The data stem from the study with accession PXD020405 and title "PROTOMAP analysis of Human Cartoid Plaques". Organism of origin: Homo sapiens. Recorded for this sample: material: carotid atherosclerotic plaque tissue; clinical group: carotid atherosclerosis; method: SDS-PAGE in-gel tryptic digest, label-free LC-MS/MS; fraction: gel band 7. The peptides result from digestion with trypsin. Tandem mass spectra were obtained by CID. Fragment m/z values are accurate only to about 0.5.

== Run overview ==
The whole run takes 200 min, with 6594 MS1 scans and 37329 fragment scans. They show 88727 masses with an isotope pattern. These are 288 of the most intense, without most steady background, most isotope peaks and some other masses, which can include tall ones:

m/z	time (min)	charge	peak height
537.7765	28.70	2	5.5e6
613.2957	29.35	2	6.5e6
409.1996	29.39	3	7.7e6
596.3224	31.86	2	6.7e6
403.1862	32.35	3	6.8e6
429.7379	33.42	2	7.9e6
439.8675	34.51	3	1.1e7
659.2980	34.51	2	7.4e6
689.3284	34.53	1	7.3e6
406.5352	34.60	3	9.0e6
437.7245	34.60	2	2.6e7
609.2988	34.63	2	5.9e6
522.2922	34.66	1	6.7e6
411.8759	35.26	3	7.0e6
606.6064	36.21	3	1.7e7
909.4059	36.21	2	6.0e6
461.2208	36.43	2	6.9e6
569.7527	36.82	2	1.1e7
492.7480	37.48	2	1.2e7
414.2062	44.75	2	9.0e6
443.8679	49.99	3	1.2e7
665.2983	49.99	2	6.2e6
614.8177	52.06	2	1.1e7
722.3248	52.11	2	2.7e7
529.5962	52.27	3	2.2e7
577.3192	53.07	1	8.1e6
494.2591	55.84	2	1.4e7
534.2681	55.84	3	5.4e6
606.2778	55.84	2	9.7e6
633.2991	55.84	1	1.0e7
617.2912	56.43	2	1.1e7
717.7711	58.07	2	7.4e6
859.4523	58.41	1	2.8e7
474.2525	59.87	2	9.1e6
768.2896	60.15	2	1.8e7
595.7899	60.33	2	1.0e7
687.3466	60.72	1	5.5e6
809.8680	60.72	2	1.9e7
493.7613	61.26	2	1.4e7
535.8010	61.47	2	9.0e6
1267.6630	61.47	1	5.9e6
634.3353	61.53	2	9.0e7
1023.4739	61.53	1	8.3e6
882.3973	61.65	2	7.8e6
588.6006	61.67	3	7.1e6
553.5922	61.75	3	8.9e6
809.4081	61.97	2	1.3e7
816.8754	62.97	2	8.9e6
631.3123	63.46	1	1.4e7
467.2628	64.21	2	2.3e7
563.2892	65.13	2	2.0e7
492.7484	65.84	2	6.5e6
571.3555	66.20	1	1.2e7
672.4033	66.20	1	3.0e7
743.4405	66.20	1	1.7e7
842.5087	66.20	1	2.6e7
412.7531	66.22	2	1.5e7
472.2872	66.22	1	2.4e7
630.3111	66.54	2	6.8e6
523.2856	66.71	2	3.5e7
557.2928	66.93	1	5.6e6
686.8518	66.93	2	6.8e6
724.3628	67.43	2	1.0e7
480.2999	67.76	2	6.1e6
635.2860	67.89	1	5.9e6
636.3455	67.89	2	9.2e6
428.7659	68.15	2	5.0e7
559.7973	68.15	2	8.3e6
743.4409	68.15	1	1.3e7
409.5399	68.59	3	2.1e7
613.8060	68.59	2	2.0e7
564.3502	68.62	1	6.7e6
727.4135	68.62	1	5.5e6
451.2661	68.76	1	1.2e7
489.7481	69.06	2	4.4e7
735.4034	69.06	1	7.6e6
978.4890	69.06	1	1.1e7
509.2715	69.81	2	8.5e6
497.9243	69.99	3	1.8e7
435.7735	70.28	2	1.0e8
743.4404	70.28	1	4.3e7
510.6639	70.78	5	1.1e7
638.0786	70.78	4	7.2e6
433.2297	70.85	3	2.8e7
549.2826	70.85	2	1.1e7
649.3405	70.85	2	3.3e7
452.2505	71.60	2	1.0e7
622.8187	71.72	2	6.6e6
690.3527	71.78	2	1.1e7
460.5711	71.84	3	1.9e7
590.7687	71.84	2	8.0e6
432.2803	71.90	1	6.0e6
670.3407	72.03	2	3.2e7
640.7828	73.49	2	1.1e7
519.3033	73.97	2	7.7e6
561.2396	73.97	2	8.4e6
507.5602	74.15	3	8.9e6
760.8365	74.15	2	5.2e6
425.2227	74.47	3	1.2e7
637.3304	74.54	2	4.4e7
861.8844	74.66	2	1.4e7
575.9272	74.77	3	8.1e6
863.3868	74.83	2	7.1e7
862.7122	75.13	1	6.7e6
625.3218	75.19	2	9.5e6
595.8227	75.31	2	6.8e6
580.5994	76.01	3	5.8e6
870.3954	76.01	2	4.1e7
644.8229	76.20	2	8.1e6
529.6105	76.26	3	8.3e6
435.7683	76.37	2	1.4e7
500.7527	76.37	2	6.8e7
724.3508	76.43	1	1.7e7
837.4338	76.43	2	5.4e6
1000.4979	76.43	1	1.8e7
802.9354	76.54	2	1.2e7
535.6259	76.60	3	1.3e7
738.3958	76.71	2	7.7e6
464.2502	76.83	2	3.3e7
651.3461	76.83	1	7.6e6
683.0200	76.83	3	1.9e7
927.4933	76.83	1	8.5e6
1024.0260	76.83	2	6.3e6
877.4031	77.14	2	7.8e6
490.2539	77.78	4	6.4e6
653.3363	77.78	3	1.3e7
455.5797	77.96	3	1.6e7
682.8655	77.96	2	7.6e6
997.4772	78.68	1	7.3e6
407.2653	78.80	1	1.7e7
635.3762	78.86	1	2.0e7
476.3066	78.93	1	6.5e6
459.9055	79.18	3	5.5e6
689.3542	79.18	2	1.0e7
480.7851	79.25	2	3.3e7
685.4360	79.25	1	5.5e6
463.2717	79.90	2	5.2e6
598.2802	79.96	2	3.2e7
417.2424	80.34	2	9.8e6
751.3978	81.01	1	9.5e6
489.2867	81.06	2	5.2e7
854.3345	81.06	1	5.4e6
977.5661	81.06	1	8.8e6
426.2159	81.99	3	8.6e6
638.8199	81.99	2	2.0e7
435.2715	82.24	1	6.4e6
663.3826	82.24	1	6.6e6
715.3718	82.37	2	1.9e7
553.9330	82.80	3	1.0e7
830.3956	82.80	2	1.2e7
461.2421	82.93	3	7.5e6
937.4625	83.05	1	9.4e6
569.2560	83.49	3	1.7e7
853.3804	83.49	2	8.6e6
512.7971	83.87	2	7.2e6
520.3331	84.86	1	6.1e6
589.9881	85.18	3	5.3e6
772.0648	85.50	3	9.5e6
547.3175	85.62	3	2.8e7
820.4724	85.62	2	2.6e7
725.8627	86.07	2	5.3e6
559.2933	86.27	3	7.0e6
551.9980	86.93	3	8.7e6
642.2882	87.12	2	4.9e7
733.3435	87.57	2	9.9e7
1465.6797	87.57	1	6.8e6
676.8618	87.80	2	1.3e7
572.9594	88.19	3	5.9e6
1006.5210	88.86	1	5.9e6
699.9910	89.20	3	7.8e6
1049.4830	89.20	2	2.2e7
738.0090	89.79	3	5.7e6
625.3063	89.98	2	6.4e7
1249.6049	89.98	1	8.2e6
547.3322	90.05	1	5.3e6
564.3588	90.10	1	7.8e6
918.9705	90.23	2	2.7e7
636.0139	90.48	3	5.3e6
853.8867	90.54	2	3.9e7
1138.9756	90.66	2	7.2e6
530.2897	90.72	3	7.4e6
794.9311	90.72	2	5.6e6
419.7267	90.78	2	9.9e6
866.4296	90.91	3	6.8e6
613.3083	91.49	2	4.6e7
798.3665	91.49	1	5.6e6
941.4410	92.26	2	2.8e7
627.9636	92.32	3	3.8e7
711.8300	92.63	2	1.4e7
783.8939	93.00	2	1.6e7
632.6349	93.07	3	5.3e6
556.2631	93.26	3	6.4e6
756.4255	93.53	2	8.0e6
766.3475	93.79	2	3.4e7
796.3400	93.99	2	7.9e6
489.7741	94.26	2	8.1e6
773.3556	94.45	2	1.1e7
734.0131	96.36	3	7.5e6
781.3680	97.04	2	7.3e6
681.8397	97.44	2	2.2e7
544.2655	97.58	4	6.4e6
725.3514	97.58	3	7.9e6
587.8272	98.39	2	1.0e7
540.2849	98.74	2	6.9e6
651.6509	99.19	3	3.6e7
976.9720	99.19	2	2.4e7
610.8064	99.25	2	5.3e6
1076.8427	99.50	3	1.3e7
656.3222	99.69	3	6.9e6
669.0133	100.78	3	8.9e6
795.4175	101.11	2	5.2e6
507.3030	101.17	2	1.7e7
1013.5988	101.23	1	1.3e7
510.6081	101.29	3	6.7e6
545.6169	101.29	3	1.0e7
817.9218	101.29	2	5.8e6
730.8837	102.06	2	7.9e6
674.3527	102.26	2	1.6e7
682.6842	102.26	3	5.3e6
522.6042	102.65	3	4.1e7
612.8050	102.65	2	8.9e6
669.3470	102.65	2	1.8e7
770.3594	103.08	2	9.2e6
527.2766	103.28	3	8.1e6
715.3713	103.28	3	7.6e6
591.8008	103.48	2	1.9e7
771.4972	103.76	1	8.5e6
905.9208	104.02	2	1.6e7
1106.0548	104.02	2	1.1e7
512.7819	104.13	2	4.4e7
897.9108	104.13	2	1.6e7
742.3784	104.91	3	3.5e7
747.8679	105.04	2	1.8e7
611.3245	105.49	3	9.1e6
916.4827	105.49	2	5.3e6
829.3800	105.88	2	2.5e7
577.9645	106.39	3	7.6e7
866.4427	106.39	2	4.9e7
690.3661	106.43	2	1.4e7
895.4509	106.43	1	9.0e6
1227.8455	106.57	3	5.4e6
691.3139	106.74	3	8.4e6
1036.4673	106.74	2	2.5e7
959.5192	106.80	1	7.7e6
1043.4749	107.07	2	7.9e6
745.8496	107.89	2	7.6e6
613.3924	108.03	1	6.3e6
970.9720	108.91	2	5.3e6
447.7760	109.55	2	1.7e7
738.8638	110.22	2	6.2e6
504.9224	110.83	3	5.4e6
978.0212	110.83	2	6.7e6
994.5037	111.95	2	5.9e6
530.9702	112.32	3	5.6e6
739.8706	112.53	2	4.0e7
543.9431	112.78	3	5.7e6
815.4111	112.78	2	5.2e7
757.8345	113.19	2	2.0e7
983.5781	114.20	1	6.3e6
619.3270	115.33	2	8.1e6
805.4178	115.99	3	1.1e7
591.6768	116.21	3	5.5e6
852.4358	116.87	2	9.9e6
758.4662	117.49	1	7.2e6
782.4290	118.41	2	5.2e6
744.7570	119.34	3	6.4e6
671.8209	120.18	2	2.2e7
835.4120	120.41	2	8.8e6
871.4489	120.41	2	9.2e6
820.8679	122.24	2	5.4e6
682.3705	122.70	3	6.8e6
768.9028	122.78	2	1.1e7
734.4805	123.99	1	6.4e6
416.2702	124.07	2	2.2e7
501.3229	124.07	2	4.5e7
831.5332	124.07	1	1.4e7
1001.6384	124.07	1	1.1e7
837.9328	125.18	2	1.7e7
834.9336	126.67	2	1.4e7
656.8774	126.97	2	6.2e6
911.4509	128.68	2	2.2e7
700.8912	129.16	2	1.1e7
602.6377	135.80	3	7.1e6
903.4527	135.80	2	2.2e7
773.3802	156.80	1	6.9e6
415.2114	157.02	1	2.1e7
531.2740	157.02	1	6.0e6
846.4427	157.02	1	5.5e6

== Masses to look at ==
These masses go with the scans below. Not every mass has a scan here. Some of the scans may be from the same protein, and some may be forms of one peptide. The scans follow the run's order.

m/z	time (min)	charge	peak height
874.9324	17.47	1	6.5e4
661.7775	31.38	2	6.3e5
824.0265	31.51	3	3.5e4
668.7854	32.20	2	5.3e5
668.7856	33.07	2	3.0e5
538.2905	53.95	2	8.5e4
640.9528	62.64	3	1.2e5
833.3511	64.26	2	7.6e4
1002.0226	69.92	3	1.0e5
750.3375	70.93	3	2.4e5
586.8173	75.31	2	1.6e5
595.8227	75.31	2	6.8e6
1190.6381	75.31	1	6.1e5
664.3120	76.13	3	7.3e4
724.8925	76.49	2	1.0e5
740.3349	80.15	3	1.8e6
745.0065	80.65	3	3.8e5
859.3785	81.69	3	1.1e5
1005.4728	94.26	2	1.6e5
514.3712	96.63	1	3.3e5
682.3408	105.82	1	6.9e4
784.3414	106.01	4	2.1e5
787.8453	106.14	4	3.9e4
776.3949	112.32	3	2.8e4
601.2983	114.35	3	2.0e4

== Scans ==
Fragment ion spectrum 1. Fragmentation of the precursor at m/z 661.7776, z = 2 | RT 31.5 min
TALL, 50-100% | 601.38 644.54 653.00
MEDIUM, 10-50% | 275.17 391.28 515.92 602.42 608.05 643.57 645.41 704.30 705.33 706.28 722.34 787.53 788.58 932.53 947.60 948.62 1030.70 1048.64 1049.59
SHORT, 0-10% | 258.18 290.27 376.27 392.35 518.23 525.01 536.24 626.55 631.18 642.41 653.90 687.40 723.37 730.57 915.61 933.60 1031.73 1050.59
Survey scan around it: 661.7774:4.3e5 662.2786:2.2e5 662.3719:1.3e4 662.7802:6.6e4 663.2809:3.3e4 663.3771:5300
Candidate peptides:
1. C[Carbamidomethyl]NTC[Carbamidomethyl]GEPITDR 99%
Protein: Zyxin (ZYX, Q15942)
Marked peaks: 601.38 [y5], 653.00 [precursor-H2O^2], 787.53 [y7], 705.33 [b6-NH3], 602.42 [y5+i], 391.28 [y3], 1048.64 [y9], 722.34 [b6], 947.60 [y8], 515.92 [y9-H2O^2], 704.30 [b6-H2O], 1049.59 [y9+i], 932.53 [b8], 788.58 [y7+i], 948.62 [y8+i], 275.17 [b2], 706.28 [b6-NH3+i], 536.24 [b4], 376.27 [b3], 518.23 [b4-H2O], 723.37 [b6+i], 730.57 [y6], 290.27 [y2], 258.18 [b2-NH3], 392.35 [y3+i], 525.01 [y9^2], 933.60 [b8+i]

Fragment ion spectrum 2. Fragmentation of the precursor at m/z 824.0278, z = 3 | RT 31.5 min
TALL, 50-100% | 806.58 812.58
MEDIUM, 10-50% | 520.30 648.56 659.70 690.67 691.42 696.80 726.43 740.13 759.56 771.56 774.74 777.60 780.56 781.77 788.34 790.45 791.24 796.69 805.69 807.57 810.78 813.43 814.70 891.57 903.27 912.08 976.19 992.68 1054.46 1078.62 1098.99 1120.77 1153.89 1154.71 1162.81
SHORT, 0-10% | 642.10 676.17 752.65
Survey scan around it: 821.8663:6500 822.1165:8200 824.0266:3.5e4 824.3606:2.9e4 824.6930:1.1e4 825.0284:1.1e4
Candidate peptides:
1. DTTSDKDDSLGSQQTNEQC[Propionamide]AQK 70%
Protein: Nuclear autoantigen Sp-100 (SP100, P23497), if the peptide is right
Marked peaks: 790.45 [b15^2], 520.30 [y4 or b5], 891.57 [y7], 1162.81 [b21^2], 992.68 [y8], 912.08 [y16^2 or b17^2], 976.19 [y17^2 or b18^2], 740.13 [b14^2], 1078.62 [b10], 777.60 [y6], 648.56 [y5 or b6], 1120.77 [y9], 759.56 [y6-H2O], 676.17 [b13^2]

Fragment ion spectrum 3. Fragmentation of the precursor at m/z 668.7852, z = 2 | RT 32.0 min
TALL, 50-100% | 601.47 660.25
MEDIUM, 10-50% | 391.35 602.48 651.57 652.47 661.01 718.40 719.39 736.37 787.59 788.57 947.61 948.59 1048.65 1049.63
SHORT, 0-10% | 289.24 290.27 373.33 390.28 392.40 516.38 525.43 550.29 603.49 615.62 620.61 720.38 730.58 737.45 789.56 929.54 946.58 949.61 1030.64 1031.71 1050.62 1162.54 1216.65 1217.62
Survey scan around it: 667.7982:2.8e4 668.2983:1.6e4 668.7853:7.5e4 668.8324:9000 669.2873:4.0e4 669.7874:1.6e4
Against scan 1, this peptide measures about 14.02 Da heavier. The peaks in common include scan 1's y2, y3, y5, y6, y7, y8 and y9. Moved by the same mass: that scan's b2 to 289.24, b3 to 390.28, b4 to 550.29, b6 to 736.37, b8 to 946.58.
Candidate peptides:
1. C[Propionamide]NTC[Carbamidomethyl]GEPITDR 70%
Protein: Zyxin (ZYX, Q15942), if the peptide is right
Marked peaks: 660.25 [precursor-H2O^2], 601.47 [y5], 602.48 [y5+i], 787.59 [y7], 1048.65 [y9], 947.61 [y8], 719.39 [b6-NH3], 391.35 [y3], 736.37 [b6], 788.57 [y7+i], 948.59 [y8+i], 718.40 [b6-H2O], 289.24 [b2], 720.38 [b6-NH3+i], 737.45 [b6+i], 390.28 [b3], 946.58 [b8], 550.29 [b4], 1031.71 [y9-NH3], 730.58 [y6], 392.40 [y3+i], 290.27 [y2], 1162.54 [b10]

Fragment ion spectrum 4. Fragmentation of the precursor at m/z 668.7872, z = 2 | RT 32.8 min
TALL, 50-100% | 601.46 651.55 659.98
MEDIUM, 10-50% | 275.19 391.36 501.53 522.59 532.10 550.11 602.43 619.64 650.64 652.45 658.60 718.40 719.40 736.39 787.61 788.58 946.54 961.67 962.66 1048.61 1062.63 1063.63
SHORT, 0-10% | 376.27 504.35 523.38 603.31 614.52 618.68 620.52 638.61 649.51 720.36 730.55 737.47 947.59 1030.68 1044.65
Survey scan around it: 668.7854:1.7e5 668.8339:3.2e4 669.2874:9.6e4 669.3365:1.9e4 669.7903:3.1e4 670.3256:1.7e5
Relative to scan 1, this peptide measures about 14.02 Da heavier. Shared peaks include scan 1's b2, b3, y3, y5, y6 and y7. Shifted by that mass, divided by the ion's charge: that scan's b6 to 736.39, b8 to 946.54, y8 to 961.67, y9 to 1062.63, y9^2 to 532.10.
Candidate peptides:
1. C[Carbamidomethyl]NTC[Propionamide]GEPITDR 90%
Protein: Zyxin (ZYX, Q15942)
Marked peaks: 601.46 [y5], 659.98 [precursor-H2O^2], 787.61 [y7], 602.43 [y5+i], 391.36 [y3], 961.67 [y8], 719.40 [b6-NH3], 736.39 [b6], 1062.63 [y9], 718.40 [b6-H2O], 788.58 [y7+i], 532.10 [y9^2], 1063.63 [y9+i], 962.66 [y8+i], 946.54 [b8], 275.19 [b2], 720.36 [b6-NH3+i], 730.55 [y6], 376.27 [b3], 504.35 [y4], 737.47 [b6+i], 1030.68 [b9-NH3], 1044.65 [y9-H2O]

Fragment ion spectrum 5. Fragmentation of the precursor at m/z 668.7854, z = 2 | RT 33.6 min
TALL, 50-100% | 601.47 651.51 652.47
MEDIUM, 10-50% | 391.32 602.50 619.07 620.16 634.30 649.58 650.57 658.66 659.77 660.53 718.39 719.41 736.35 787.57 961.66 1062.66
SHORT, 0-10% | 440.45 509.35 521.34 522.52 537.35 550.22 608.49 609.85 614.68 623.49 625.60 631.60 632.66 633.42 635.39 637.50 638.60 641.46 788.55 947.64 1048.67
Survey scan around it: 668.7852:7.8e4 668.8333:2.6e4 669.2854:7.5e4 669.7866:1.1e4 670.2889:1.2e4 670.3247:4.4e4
The same precursor as scan 4. A modification may sit on another residue here, which would move the fragments between the two sites. Shared peaks include that scan's b6, y3, y5 and y7.
Candidate peptides:
1. C[Propionamide]NTC[Carbamidomethyl]GEPITDR 70%
Protein: Zyxin (ZYX, Q15942), if the peptide is right
Marked peaks: 601.47 [y5], 659.77 [precursor-H2O^2], 787.57 [y7], 719.41 [b6-NH3], 602.50 [y5+i], 391.32 [y3], 736.35 [b6], 718.39 [b6-H2O], 947.64 [y8], 788.55 [y7+i], 1048.67 [y9], 550.22 [b4]

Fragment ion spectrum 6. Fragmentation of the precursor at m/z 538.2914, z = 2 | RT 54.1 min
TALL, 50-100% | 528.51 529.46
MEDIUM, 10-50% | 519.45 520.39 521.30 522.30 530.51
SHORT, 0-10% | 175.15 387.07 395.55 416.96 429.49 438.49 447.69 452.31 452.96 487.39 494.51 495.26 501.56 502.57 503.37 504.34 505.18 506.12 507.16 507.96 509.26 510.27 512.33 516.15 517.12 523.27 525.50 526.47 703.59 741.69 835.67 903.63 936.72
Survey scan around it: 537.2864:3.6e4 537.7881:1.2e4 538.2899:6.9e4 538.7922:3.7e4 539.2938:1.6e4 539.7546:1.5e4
Candidate peptides:
1. ATAETDLAKR 90%
Protein: Protein disulfide-isomerase A4 (PDIA4, P13667)
Marked peaks: 452.31 [y8^2], 703.59 [y6], 487.39 [y4], 175.15 [y1], 416.96 [y7^2], 903.63 [y8]

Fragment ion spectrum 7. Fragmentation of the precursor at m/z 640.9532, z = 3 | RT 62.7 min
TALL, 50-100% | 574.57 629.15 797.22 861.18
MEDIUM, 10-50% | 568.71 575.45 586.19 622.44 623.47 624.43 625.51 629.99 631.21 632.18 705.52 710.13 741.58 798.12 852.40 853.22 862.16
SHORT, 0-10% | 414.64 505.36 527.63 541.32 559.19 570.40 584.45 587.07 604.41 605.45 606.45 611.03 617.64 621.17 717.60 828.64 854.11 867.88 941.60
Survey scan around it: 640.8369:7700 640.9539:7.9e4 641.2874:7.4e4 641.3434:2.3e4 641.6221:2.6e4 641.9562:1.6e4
Candidate peptides:
1. AEQC[Carbamidomethyl]C[Carbamidomethyl]E[Methyl]ETASSISLHGK 15%
2. AEQC[Carbamidomethyl]C[Carbamidomethyl]EE[Methyl]TASSISLHGK 15%
3. AE[Methyl]QC[Carbamidomethyl]C[Carbamidomethyl]EETASSISLHGK 5%
Too few site-determining ions to place the modification firmly.
Protein: Complement component C9 (C9, P02748), if the peptide is right
Marked peaks (best match): 574.57 [y15^3], 797.22 [y14^2], 861.18 [y15^2], 741.58 [y7], 828.64 [y8], 621.17 [a5], 541.32 [y5], 414.64 [y8^2]

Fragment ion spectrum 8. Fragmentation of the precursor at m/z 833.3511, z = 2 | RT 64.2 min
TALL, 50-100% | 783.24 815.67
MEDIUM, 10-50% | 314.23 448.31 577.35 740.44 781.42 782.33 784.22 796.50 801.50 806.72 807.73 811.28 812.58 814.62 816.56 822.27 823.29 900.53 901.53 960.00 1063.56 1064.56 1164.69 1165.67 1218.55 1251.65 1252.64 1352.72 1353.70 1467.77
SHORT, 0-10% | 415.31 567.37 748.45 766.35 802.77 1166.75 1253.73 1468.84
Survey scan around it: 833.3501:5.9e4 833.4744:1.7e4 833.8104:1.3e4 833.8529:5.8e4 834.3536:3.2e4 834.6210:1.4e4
Candidate peptides:
1. TPDTSTYC[Carbamidomethyl]YETAEK 99%
Protein: Microtubule-associated protein 1B (MAP1B, P46821)
Marked peaks: 783.24 [y13^2], 900.53 [y7], 1063.56 [y8], 1251.65 [y10], 1252.64 [y10+i], 1164.69 [y9], 1064.56 [y8+i], 740.44 [y6], 901.53 [y7+i], 1352.72 [y11], 448.31 [y4], 1353.70 [y11+i], 1467.77 [y12], 577.35 [y5], 314.23 [b3], 1218.55 [b10], 415.31 [b4], 1468.84 [y12+i], 748.45 [b7-H2O], 766.35 [b7]

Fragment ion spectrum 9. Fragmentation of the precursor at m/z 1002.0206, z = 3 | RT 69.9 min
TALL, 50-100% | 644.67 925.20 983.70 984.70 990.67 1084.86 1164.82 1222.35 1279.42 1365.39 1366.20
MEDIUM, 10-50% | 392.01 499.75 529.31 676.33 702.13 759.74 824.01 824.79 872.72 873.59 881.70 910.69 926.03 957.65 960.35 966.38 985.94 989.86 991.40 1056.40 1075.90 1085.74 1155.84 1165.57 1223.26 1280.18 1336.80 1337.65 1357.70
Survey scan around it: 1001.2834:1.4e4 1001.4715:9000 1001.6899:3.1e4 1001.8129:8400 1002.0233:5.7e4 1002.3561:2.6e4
Candidate peptides: none found

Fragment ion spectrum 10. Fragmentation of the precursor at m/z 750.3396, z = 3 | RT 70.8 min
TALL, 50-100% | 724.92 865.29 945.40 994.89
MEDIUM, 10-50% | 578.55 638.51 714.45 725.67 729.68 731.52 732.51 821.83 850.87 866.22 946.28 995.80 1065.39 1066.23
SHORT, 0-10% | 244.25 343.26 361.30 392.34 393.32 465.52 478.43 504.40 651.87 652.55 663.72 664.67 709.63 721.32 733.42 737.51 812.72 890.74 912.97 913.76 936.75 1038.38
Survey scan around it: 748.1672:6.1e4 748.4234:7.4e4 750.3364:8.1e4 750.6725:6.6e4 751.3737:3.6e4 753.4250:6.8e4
Candidate peptides:
1. C[Propionamide]SVC[Carbamidomethyl]SEPIM[Oxidation]PEPGRDETVR 70%
Protein: Zyxin (ZYX, Q15942), if the peptide is right
Marked peaks: 945.40 [y16^2], 865.29 [y15^2], 994.89 [y17^2], 578.55 [y10^2], 821.83 [y14^2], 663.72 [y17^3], 737.51 [b6 or b13^2], 361.30 [b3], 465.52 [y8^2], 1038.38 [y18^2 or b18^2], 343.26 [b3-H2O], 504.40 [y4], 709.63 [b12^2]

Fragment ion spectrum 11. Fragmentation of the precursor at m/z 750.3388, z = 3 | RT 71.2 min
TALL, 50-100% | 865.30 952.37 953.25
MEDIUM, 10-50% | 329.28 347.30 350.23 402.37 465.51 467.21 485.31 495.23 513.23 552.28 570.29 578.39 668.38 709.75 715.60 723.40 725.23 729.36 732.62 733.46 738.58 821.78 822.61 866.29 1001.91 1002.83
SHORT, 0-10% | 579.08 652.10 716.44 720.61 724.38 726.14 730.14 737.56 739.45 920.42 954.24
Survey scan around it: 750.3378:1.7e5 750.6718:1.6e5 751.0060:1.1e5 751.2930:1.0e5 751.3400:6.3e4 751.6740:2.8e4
Candidate peptides:
1. C[Carbamidomethyl]SVC[Propionamide]SEPIM[Oxidation]PEPGRDETVR 40%
Protein: Zyxin (ZYX, Q15942), if the peptide is right
Marked peaks: 952.37 [y16^2], 865.30 [y15^2], 1001.91 [y17^2], 821.78 [y14^2], 578.39 [y10^2], 709.75 [b12^2], 347.30 [b3], 652.10 [y11^2 or b11-H2O^2]

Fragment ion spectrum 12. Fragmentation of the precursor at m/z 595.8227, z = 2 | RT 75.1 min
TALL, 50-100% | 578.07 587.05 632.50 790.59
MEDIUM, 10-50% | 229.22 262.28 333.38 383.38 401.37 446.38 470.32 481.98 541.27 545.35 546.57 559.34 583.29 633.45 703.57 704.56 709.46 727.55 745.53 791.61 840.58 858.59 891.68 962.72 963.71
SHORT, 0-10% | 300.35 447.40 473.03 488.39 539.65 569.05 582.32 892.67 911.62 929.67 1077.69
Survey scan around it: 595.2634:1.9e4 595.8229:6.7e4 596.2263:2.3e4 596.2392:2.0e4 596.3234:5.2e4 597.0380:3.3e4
Candidate peptides:
1. IDATSASVLASR 99%
Protein: Protein disulfide-isomerase A4 (PDIA4, P13667)
Marked peaks: 587.05 [precursor-H2O^2], 790.59 [y8], 632.50 [y6], 703.57 [y7], 446.38 [y4], 962.72 [y10], 333.38 [y3], 891.68 [y9], 545.35 [y5], 791.61 [y8+i], 559.34 [b6], 633.45 [y6+i], 262.28 [y2], 963.71 [y10+i], 704.56 [y7+i], 229.22 [b2], 727.55 [b8-H2O], 470.32 [b5-H2O], 745.53 [b8], 858.59 [b9], 401.37 [b4], 481.98 [y10^2], 383.38 [b4-H2O], 840.58 [b9-H2O], 473.03 [y10-H2O^2], 929.67 [b10], 892.67 [y9+i], 1077.69 [y11], 539.65 [y11^2], 447.40 [y4+i], 911.62 [b10-H2O], 300.35 [b3], 488.39 [b5]

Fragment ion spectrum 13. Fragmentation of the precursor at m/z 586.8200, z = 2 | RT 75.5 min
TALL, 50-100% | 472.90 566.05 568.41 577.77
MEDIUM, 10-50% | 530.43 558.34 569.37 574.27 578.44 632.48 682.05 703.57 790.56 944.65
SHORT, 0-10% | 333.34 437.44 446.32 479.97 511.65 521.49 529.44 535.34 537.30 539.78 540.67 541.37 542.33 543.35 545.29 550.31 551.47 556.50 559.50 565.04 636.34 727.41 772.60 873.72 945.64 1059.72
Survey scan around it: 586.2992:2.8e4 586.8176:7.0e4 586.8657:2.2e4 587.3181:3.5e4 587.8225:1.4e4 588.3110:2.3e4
Relative to scan 12, this peptide measures about 18.01 Da lighter. The peaks in common include scan 12's y3, y4, y5, y6, y7 and y8. Moved by the same mass, divided by the ion's charge: scan 12's b6 to 541.37, b8 to 727.41, y9 to 873.72, y10 to 944.65, y10^2 to 472.90.
Candidate peptides:
1. IDAT[Dehydrated]SASVLASR 80%
2. IDATS[Dehydrated]ASVLASR 5%
Too few site-determining ions to place the modification firmly.
Protein: Protein disulfide-isomerase A4 (PDIA4, P13667)
Marked peaks (best match): 577.77 [precursor-H2O^2], 472.90 [y10^2], 530.43 [y11^2], 790.56 [y8], 944.65 [y10], 632.48 [y6], 703.57 [y7], 541.37 [b6], 446.32 [y4], 772.60 [y8-H2O], 545.29 [y5], 437.44 [y9^2], 945.64 [y10+i], 873.72 [y9], 727.41 [b8], 333.34 [y3], 1059.72 [y11]

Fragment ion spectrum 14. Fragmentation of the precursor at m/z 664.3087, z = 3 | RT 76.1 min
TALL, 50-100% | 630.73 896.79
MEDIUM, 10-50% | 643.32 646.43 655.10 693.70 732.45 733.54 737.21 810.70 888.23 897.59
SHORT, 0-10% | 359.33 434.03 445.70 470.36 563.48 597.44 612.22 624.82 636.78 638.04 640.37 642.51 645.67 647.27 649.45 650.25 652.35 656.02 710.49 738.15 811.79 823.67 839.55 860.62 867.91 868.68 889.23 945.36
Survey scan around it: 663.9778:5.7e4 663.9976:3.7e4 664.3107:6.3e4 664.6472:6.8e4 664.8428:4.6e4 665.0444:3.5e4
Candidate peptides:
1. TPGDFSYAYQ[Deamidated]KPEETTR 90%
Protein: Microtubule-associated protein 1B (MAP1B, P46821)
Marked peaks: 630.73 [b11^2 or y16^3], 896.79 [y15^2], 732.45 [y6], 810.70 [y13^2], 737.21 [y12^2], 888.23 [y15-H2O^2 or y15-NH3^2], 733.54 [y6+i], 693.70 [y11^2], 868.68 [y14^2], 612.22 [y10^2], 945.36 [y16^2], 839.55 [b8]

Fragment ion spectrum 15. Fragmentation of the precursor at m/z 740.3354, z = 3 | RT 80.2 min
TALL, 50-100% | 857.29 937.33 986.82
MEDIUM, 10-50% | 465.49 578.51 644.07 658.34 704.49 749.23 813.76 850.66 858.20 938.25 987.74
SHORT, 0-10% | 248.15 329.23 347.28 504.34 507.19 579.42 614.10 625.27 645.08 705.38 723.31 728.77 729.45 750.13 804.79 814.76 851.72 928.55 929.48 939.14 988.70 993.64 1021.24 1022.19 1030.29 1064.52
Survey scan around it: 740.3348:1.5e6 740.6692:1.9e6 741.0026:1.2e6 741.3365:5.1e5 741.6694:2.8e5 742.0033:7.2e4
Candidate peptides:
1. C[Carbamidomethyl]SVC[Carbamidomethyl]SEPIMPEPGRDETVR 99%
Protein: Zyxin (ZYX, Q15942)
Marked peaks: 937.33 [y16^2], 857.29 [y15^2], 986.82 [y17^2], 578.51 [y10^2], 813.76 [y14^2], 749.23 [y13^2], 644.07 [y11^2], 465.49 [y8^2], 658.34 [y17^3], 329.23 [b3-H2O], 723.31 [b6], 347.28 [b3], 1030.29 [y18^2], 504.34 [y4], 625.27 [y16^3], 507.19 [b4], 1021.24 [y18-H2O^2], 1064.52 [b9], 248.15 [b2]

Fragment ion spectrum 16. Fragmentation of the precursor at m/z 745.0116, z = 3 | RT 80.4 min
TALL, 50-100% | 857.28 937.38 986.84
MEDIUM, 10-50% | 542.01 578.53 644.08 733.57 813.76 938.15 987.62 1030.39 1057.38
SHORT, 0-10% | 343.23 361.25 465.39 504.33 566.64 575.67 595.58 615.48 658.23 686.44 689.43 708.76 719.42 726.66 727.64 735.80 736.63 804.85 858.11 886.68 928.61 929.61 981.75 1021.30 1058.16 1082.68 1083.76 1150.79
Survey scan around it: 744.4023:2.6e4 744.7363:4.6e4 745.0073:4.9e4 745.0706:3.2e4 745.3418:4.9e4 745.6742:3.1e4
Relative to scan 15, this peptide measures about 14.03 Da heavier. The peaks in common include that scan's y4, y8^2, y10^2, y14^2, y15^2, y16^2, y17^2 and y17^3. Moved by the same mass: that scan's b3 to 361.25.
Candidate peptides:
1. C[Propionamide]SVC[Carbamidomethyl]SEPIMPEPGRDETVR 75%
Protein: Zyxin (ZYX, Q15942), if the peptide is right
Marked peaks: 937.38 [y16^2], 986.84 [y17^2], 857.28 [y15^2], 578.53 [y10^2], 813.76 [y14^2], 644.08 [y11^2 or b11-H2O^2], 1030.39 [y18^2 or b18^2], 465.39 [y8^2], 658.23 [y17^3], 361.25 [b3], 504.33 [y4], 343.23 [b3-H2O], 719.42 [b6-H2O]

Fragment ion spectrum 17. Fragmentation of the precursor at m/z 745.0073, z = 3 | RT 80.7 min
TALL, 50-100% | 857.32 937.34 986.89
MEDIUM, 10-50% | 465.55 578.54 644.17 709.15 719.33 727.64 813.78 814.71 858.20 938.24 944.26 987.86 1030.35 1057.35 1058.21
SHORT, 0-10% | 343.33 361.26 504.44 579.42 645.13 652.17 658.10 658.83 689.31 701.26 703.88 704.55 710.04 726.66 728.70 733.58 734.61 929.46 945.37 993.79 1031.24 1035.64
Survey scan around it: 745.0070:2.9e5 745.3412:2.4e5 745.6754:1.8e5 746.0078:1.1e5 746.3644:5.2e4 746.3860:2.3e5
Against scan 15, this peptide measures about 14.02 Da heavier. Recurring here: scan 15's y4, y8^2, y10^2, y14^2, y15^2, y16^2, y17^2 and y17^3. Shifted by that mass: scan 15's b3 to 361.26.
Candidate peptides:
1. C[Propionamide]SVC[Carbamidomethyl]SEPIMPEPGRDETVR 75%
Protein: Zyxin (ZYX, Q15942), if the peptide is right
Marked peaks: 937.34 [y16^2], 857.32 [y15^2], 986.89 [y17^2], 578.54 [y10^2], 813.78 [y14^2], 644.17 [y11^2 or b11-H2O^2], 465.55 [y8^2], 1030.35 [y18^2 or b18^2], 719.33 [b6-H2O], 929.46 [y8 or b8-H2O], 343.33 [b3-H2O], 504.44 [y4], 361.26 [b3], 658.10 [y17^3], 701.26 [b12^2]

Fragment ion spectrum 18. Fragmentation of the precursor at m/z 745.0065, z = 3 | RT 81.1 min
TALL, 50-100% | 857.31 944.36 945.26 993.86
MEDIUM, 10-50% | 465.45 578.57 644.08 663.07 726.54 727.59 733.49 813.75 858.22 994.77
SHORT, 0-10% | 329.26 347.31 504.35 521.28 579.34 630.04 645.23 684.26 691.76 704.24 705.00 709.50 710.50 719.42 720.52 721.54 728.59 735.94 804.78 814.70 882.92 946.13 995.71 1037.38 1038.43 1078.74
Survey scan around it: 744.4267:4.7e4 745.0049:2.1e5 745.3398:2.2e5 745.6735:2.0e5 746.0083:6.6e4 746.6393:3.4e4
Against scan 15, the neutral mass is about 14.01 Da heavier. Recurring here: scan 15's b3, y4, y8^2, y10^2, y14^2 and y15^2. Shifted by that mass, divided by the ion's charge: scan 15's b4 to 521.28, y16^2 to 944.36, y17^2 to 993.86, y17^3 to 663.07.
Candidate peptides:
1. C[Carbamidomethyl]SVC[Propionamide]SEPIMPEPGRDETVR 75%
Protein: Zyxin (ZYX, Q15942), if the peptide is right
Marked peaks: 944.36 [y16^2], 857.31 [y15^2], 993.86 [y17^2], 578.57 [y10^2], 813.75 [y14^2], 644.08 [y11^2 or b11-H2O^2], 663.07 [y17^3], 465.45 [y8^2], 329.26 [b3-H2O], 719.42 [b6-H2O], 504.35 [y4], 347.31 [b3], 521.28 [b4], 720.52 [b6-H2O+i]

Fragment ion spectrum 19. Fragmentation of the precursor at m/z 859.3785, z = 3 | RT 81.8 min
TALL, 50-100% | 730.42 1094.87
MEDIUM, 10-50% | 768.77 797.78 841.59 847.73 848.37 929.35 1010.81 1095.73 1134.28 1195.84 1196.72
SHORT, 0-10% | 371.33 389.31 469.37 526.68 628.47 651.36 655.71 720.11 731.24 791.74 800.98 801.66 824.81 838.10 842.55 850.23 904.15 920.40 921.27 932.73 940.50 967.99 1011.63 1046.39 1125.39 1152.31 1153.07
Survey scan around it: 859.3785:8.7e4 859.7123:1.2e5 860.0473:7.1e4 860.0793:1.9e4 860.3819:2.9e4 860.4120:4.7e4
Candidate peptides:
1. GESDPAYQQYQDAAN[Deamidated]NLREDYK 60%
2. GESDPAYQQYQDAANN[Deamidated]LREDYK 20%
3. GESDPAYQQYQ[Deamidated]DAANNLREDYK 5%
Too few site-determining ions to place the modification firmly.
Protein: Protein disulfide-isomerase A4 (PDIA4, P13667)
Marked peaks (best match): 1094.87 [y18^2], 730.42 [y18^3], 1195.84 [y20^2], 1010.81 [y16^2], 929.35 [y15^2], 797.78 [y20^3], 768.77 [y19^3], 1134.28 [b20^2], 848.37 [b8], 1125.39 [b20-H2O^2 or b20-NH3^2], 1152.31 [y19^2], 1046.39 [y17^2], 526.68 [y8^2], 469.37 [y7^2], 389.31 [b4], 800.98 [y13^2]

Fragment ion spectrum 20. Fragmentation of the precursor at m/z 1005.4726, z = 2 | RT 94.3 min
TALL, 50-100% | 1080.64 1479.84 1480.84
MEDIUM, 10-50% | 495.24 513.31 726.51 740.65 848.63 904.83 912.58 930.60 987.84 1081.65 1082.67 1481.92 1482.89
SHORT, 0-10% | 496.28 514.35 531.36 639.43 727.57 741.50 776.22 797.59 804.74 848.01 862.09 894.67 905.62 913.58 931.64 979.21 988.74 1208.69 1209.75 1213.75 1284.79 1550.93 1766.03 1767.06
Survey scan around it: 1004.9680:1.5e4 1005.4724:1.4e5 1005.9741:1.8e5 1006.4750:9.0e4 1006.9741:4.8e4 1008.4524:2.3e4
Candidate peptides:
1. TTLSGAPC[Propionamide]QPWASEATYR 75%
Protein: Coagulation factor XII (F12, P00748), if the peptide is right
Marked peaks: 1479.84 [y12], 1480.84 [y12+i], 1080.64 [y9], 740.65 [y12^2], 1081.65 [y9+i], 726.51 [y6], 904.83 [y16^2], 930.60 [b9], 513.31 [b6-H2O], 912.58 [b9-H2O], 531.36 [b6], 804.74 [y14^2], 848.01 [y15^2], 1208.69 [y10], 776.22 [y13^2], 797.59 [y7], 931.64 [b9+i], 1284.79 [b12], 1213.75 [b11], 1209.75 [y10+i], 727.57 [y6+i], 1550.93 [y13], 639.43 [y5]

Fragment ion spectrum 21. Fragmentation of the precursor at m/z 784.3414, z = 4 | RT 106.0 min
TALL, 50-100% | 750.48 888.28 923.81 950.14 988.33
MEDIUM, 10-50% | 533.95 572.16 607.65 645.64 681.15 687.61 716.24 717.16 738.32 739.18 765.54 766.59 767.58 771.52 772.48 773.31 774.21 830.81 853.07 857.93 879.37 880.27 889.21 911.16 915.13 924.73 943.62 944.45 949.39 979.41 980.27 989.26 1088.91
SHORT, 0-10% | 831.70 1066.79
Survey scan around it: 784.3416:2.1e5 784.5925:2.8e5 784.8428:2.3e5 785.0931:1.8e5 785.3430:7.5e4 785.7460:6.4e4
Candidate peptides:
1. C[Carbamidomethyl]EDC[Carbamidomethyl]GKPLSIEADDNGC[Carbamidomethyl]FPLDGHVLC[Carbamidomethyl]R 90%
Protein: Zyxin (ZYX, Q15942)
Marked peaks: 750.48 [b6], 923.81 [y16^2], 888.28 [y15^2], 988.33 [y17^2], 949.39 [y25^3], 773.31 [y13^2], 830.81 [y14^2], 645.64 [b11^2], 533.95 [y9^2], 687.61 [y11^2], 738.32 [b13^2], 853.07 [b15^2], 1066.79 [y9]

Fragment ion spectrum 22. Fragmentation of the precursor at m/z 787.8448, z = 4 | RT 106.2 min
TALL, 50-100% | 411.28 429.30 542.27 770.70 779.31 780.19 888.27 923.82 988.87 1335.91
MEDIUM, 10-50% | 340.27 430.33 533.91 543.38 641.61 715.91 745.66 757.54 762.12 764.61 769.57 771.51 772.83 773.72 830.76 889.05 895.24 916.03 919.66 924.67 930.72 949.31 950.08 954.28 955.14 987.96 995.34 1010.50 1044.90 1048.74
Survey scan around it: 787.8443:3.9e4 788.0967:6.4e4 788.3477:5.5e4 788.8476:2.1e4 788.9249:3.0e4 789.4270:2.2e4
Candidate peptides:
1. C[Carbamidomethyl]E[Methyl]DC[Carbamidomethyl]GKPLSIEADDNGC[Carbamidomethyl]FPLDGHVLC[Carbamidomethyl]R 15%
2. C[Carbamidomethyl]ED[Methyl]C[Carbamidomethyl]GKPLSIEADDNGC[Carbamidomethyl]FPLDGHVLC[Carbamidomethyl]R 10%
3. C[Carbamidomethyl]EDC[Carbamidomethyl]GK[Methyl]PLSIEADDNGC[Carbamidomethyl]FPLDGHVLC[Carbamidomethyl]R 5%
Too few site-determining ions to place the modification firmly.
Protein: Zyxin (ZYX, Q15942), if the peptide is right
Marked peaks (best match): 923.82 [y16^2], 888.27 [b16^2 or y15^2], 987.96 [y17^2], 533.91 [y9^2], 772.83 [y13^2], 1044.90 [y18^2], 949.31 [y25^3], 715.91 [y12^2], 745.66 [b13^2], 830.76 [y14^2], 757.54 [y20-H2O^3]

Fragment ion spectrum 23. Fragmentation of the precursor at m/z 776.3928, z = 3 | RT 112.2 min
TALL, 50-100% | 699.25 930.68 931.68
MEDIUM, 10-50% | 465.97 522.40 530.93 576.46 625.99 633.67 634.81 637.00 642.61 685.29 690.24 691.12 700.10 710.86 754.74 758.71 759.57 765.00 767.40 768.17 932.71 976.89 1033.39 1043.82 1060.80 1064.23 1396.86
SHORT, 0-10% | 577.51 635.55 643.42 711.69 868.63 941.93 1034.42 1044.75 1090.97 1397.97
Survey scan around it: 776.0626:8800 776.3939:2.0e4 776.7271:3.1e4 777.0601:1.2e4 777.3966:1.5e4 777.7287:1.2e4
Candidate peptides:
1. SITC[Carbamidomethyl]IHGVWTQ[Deamidated]LPQC[Carbamidomethyl]VAIDK 60%
2. SITC[Carbamidomethyl]IHGVWTQLPQ[Deamidated]C[Carbamidomethyl]VAIDK 10%
3. SITC[Carbamidomethyl]IHGVWTQLPQC[Carbamidomethyl]VAIDK picked at isotope +1 10%
Protein: Complement factor H (CFH, P08603), if the peptide is right
Marked peaks (best match): 930.68 [y8], 699.25 [b12^2], 931.68 [y8+i], 690.24 [b12-H2O^2], 465.97 [y8^2], 642.61 [b11^2], 1064.23 [y18^2], 522.40 [y9^2], 1033.39 [b18^2], 976.89 [b17^2], 1090.97 [b19^2], 868.63 [b8 or y15-NH3^2], 941.93 [b16^2]

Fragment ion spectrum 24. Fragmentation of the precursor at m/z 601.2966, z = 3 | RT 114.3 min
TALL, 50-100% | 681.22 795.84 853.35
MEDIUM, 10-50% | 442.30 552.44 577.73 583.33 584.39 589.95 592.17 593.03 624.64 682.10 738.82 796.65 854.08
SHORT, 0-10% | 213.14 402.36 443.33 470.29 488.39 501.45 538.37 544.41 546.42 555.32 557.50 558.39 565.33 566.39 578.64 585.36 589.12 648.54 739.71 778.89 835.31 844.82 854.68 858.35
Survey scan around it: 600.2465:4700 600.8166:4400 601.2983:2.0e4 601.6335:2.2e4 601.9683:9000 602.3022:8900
Candidate peptides:
1. PDNDIRPWC[Carbamidomethyl]FVLNR 99%
Protein: Coagulation factor XII (F12, P00748)
Marked peaks: 681.22 [y10^2], 853.35 [y13^2], 795.84 [y12^2], 624.64 [y9^2], 442.30 [b4], 738.82 [y11^2], 577.73 [b9^2], 648.54 [y5], 555.32 [b5], 213.14 [b2], 546.42 [y8^2], 443.33 [b4+i], 402.36 [y3], 538.37 [b5-NH3], 501.45 [y4]

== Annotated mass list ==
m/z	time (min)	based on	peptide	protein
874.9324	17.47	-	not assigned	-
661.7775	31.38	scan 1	C[Carbamidomethyl]NTC[Carbamidomethyl]GEPITDR	ZYX
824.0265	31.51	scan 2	DTTSDKDDSLGSQQTNEQC[Propionamide]AQK (uncertain)	SP100, if the peptide is right
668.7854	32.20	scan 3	C[Propionamide]NTC[Carbamidomethyl]GEPITDR (uncertain)	ZYX, if the peptide is right
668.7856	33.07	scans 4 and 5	C[Carbamidomethyl]NTC[Propionamide]GEPITDR	ZYX
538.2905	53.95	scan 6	ATAETDLAKR	PDIA4
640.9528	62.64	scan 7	AEQC[Carbamidomethyl]C[Carbamidomethyl]E[Methyl]ETASSISLHGK (only a guess)	C9, if the peptide is right
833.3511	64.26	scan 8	TPDTSTYC[Carbamidomethyl]YETAEK	MAP1B
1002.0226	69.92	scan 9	not assigned	-
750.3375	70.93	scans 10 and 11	C[Propionamide]SVC[Carbamidomethyl]SEPIM[Oxidation]PEPGRDETVR (uncertain)	ZYX, if the peptide is right
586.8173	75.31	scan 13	IDAT[Dehydrated]SASVLASR (site uncertain)	PDIA4
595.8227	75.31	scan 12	IDATSASVLASR	PDIA4
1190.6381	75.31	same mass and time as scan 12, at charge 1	IDATSASVLASR	PDIA4
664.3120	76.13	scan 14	TPGDFSYAYQ[Deamidated]KPEETTR	MAP1B
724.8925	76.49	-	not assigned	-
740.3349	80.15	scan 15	C[Carbamidomethyl]SVC[Carbamidomethyl]SEPIMPEPGRDETVR	ZYX
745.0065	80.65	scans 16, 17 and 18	C[Carbamidomethyl]SVC[Propionamide]SEPIMPEPGRDETVR (uncertain)	ZYX, if the peptide is right
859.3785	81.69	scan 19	GESDPAYQQYQDAAN[Deamidated]NLREDYK (site uncertain)	PDIA4
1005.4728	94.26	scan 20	TTLSGAPC[Propionamide]QPWASEATYR (uncertain)	F12, if the peptide is right
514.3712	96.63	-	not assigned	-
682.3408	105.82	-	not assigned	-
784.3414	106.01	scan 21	C[Carbamidomethyl]EDC[Carbamidomethyl]GKPLSIEADDNGC[Carbamidomethyl]FPLDGHVLC[Carbamidomethyl]R	ZYX
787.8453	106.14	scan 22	C[Carbamidomethyl]E[Methyl]DC[Carbamidomethyl]GKPLSIEADDNGC[Carbamidomethyl]FPLDGHVLC[Carbamidomethyl]R (only a guess)	ZYX, if the peptide is right
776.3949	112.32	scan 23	SITC[Carbamidomethyl]IHGVWTQ[Deamidated]LPQC[Carbamidomethyl]VAIDK (uncertain)	CFH, if the peptide is right
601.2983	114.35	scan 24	PDNDIRPWC[Carbamidomethyl]FVLNR	F12

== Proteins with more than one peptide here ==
- Scans 1, 4, 15 and 21: 3 peptides of Zyxin (ZYX, Q15942). These scans cover residues 444-454, 504-522 and 537-563 of its 572 residues. Scans 3, 5, 10, 11, 16, 17, 18 and 22 may belong here too.
- Scans 6, 12, 13 and 19: 3 peptides of Protein disulfide-isomerase A4 (PDIA4, P13667). These scans cover residues 120-131, 237-246 and 314-335 of its 645 residues.
- Scans 8 and 14: 2 peptides of Microtubule-associated protein 1B (MAP1B, P46821). These scans cover residues 1864-1880 and 2034-2047 of its 2468 residues.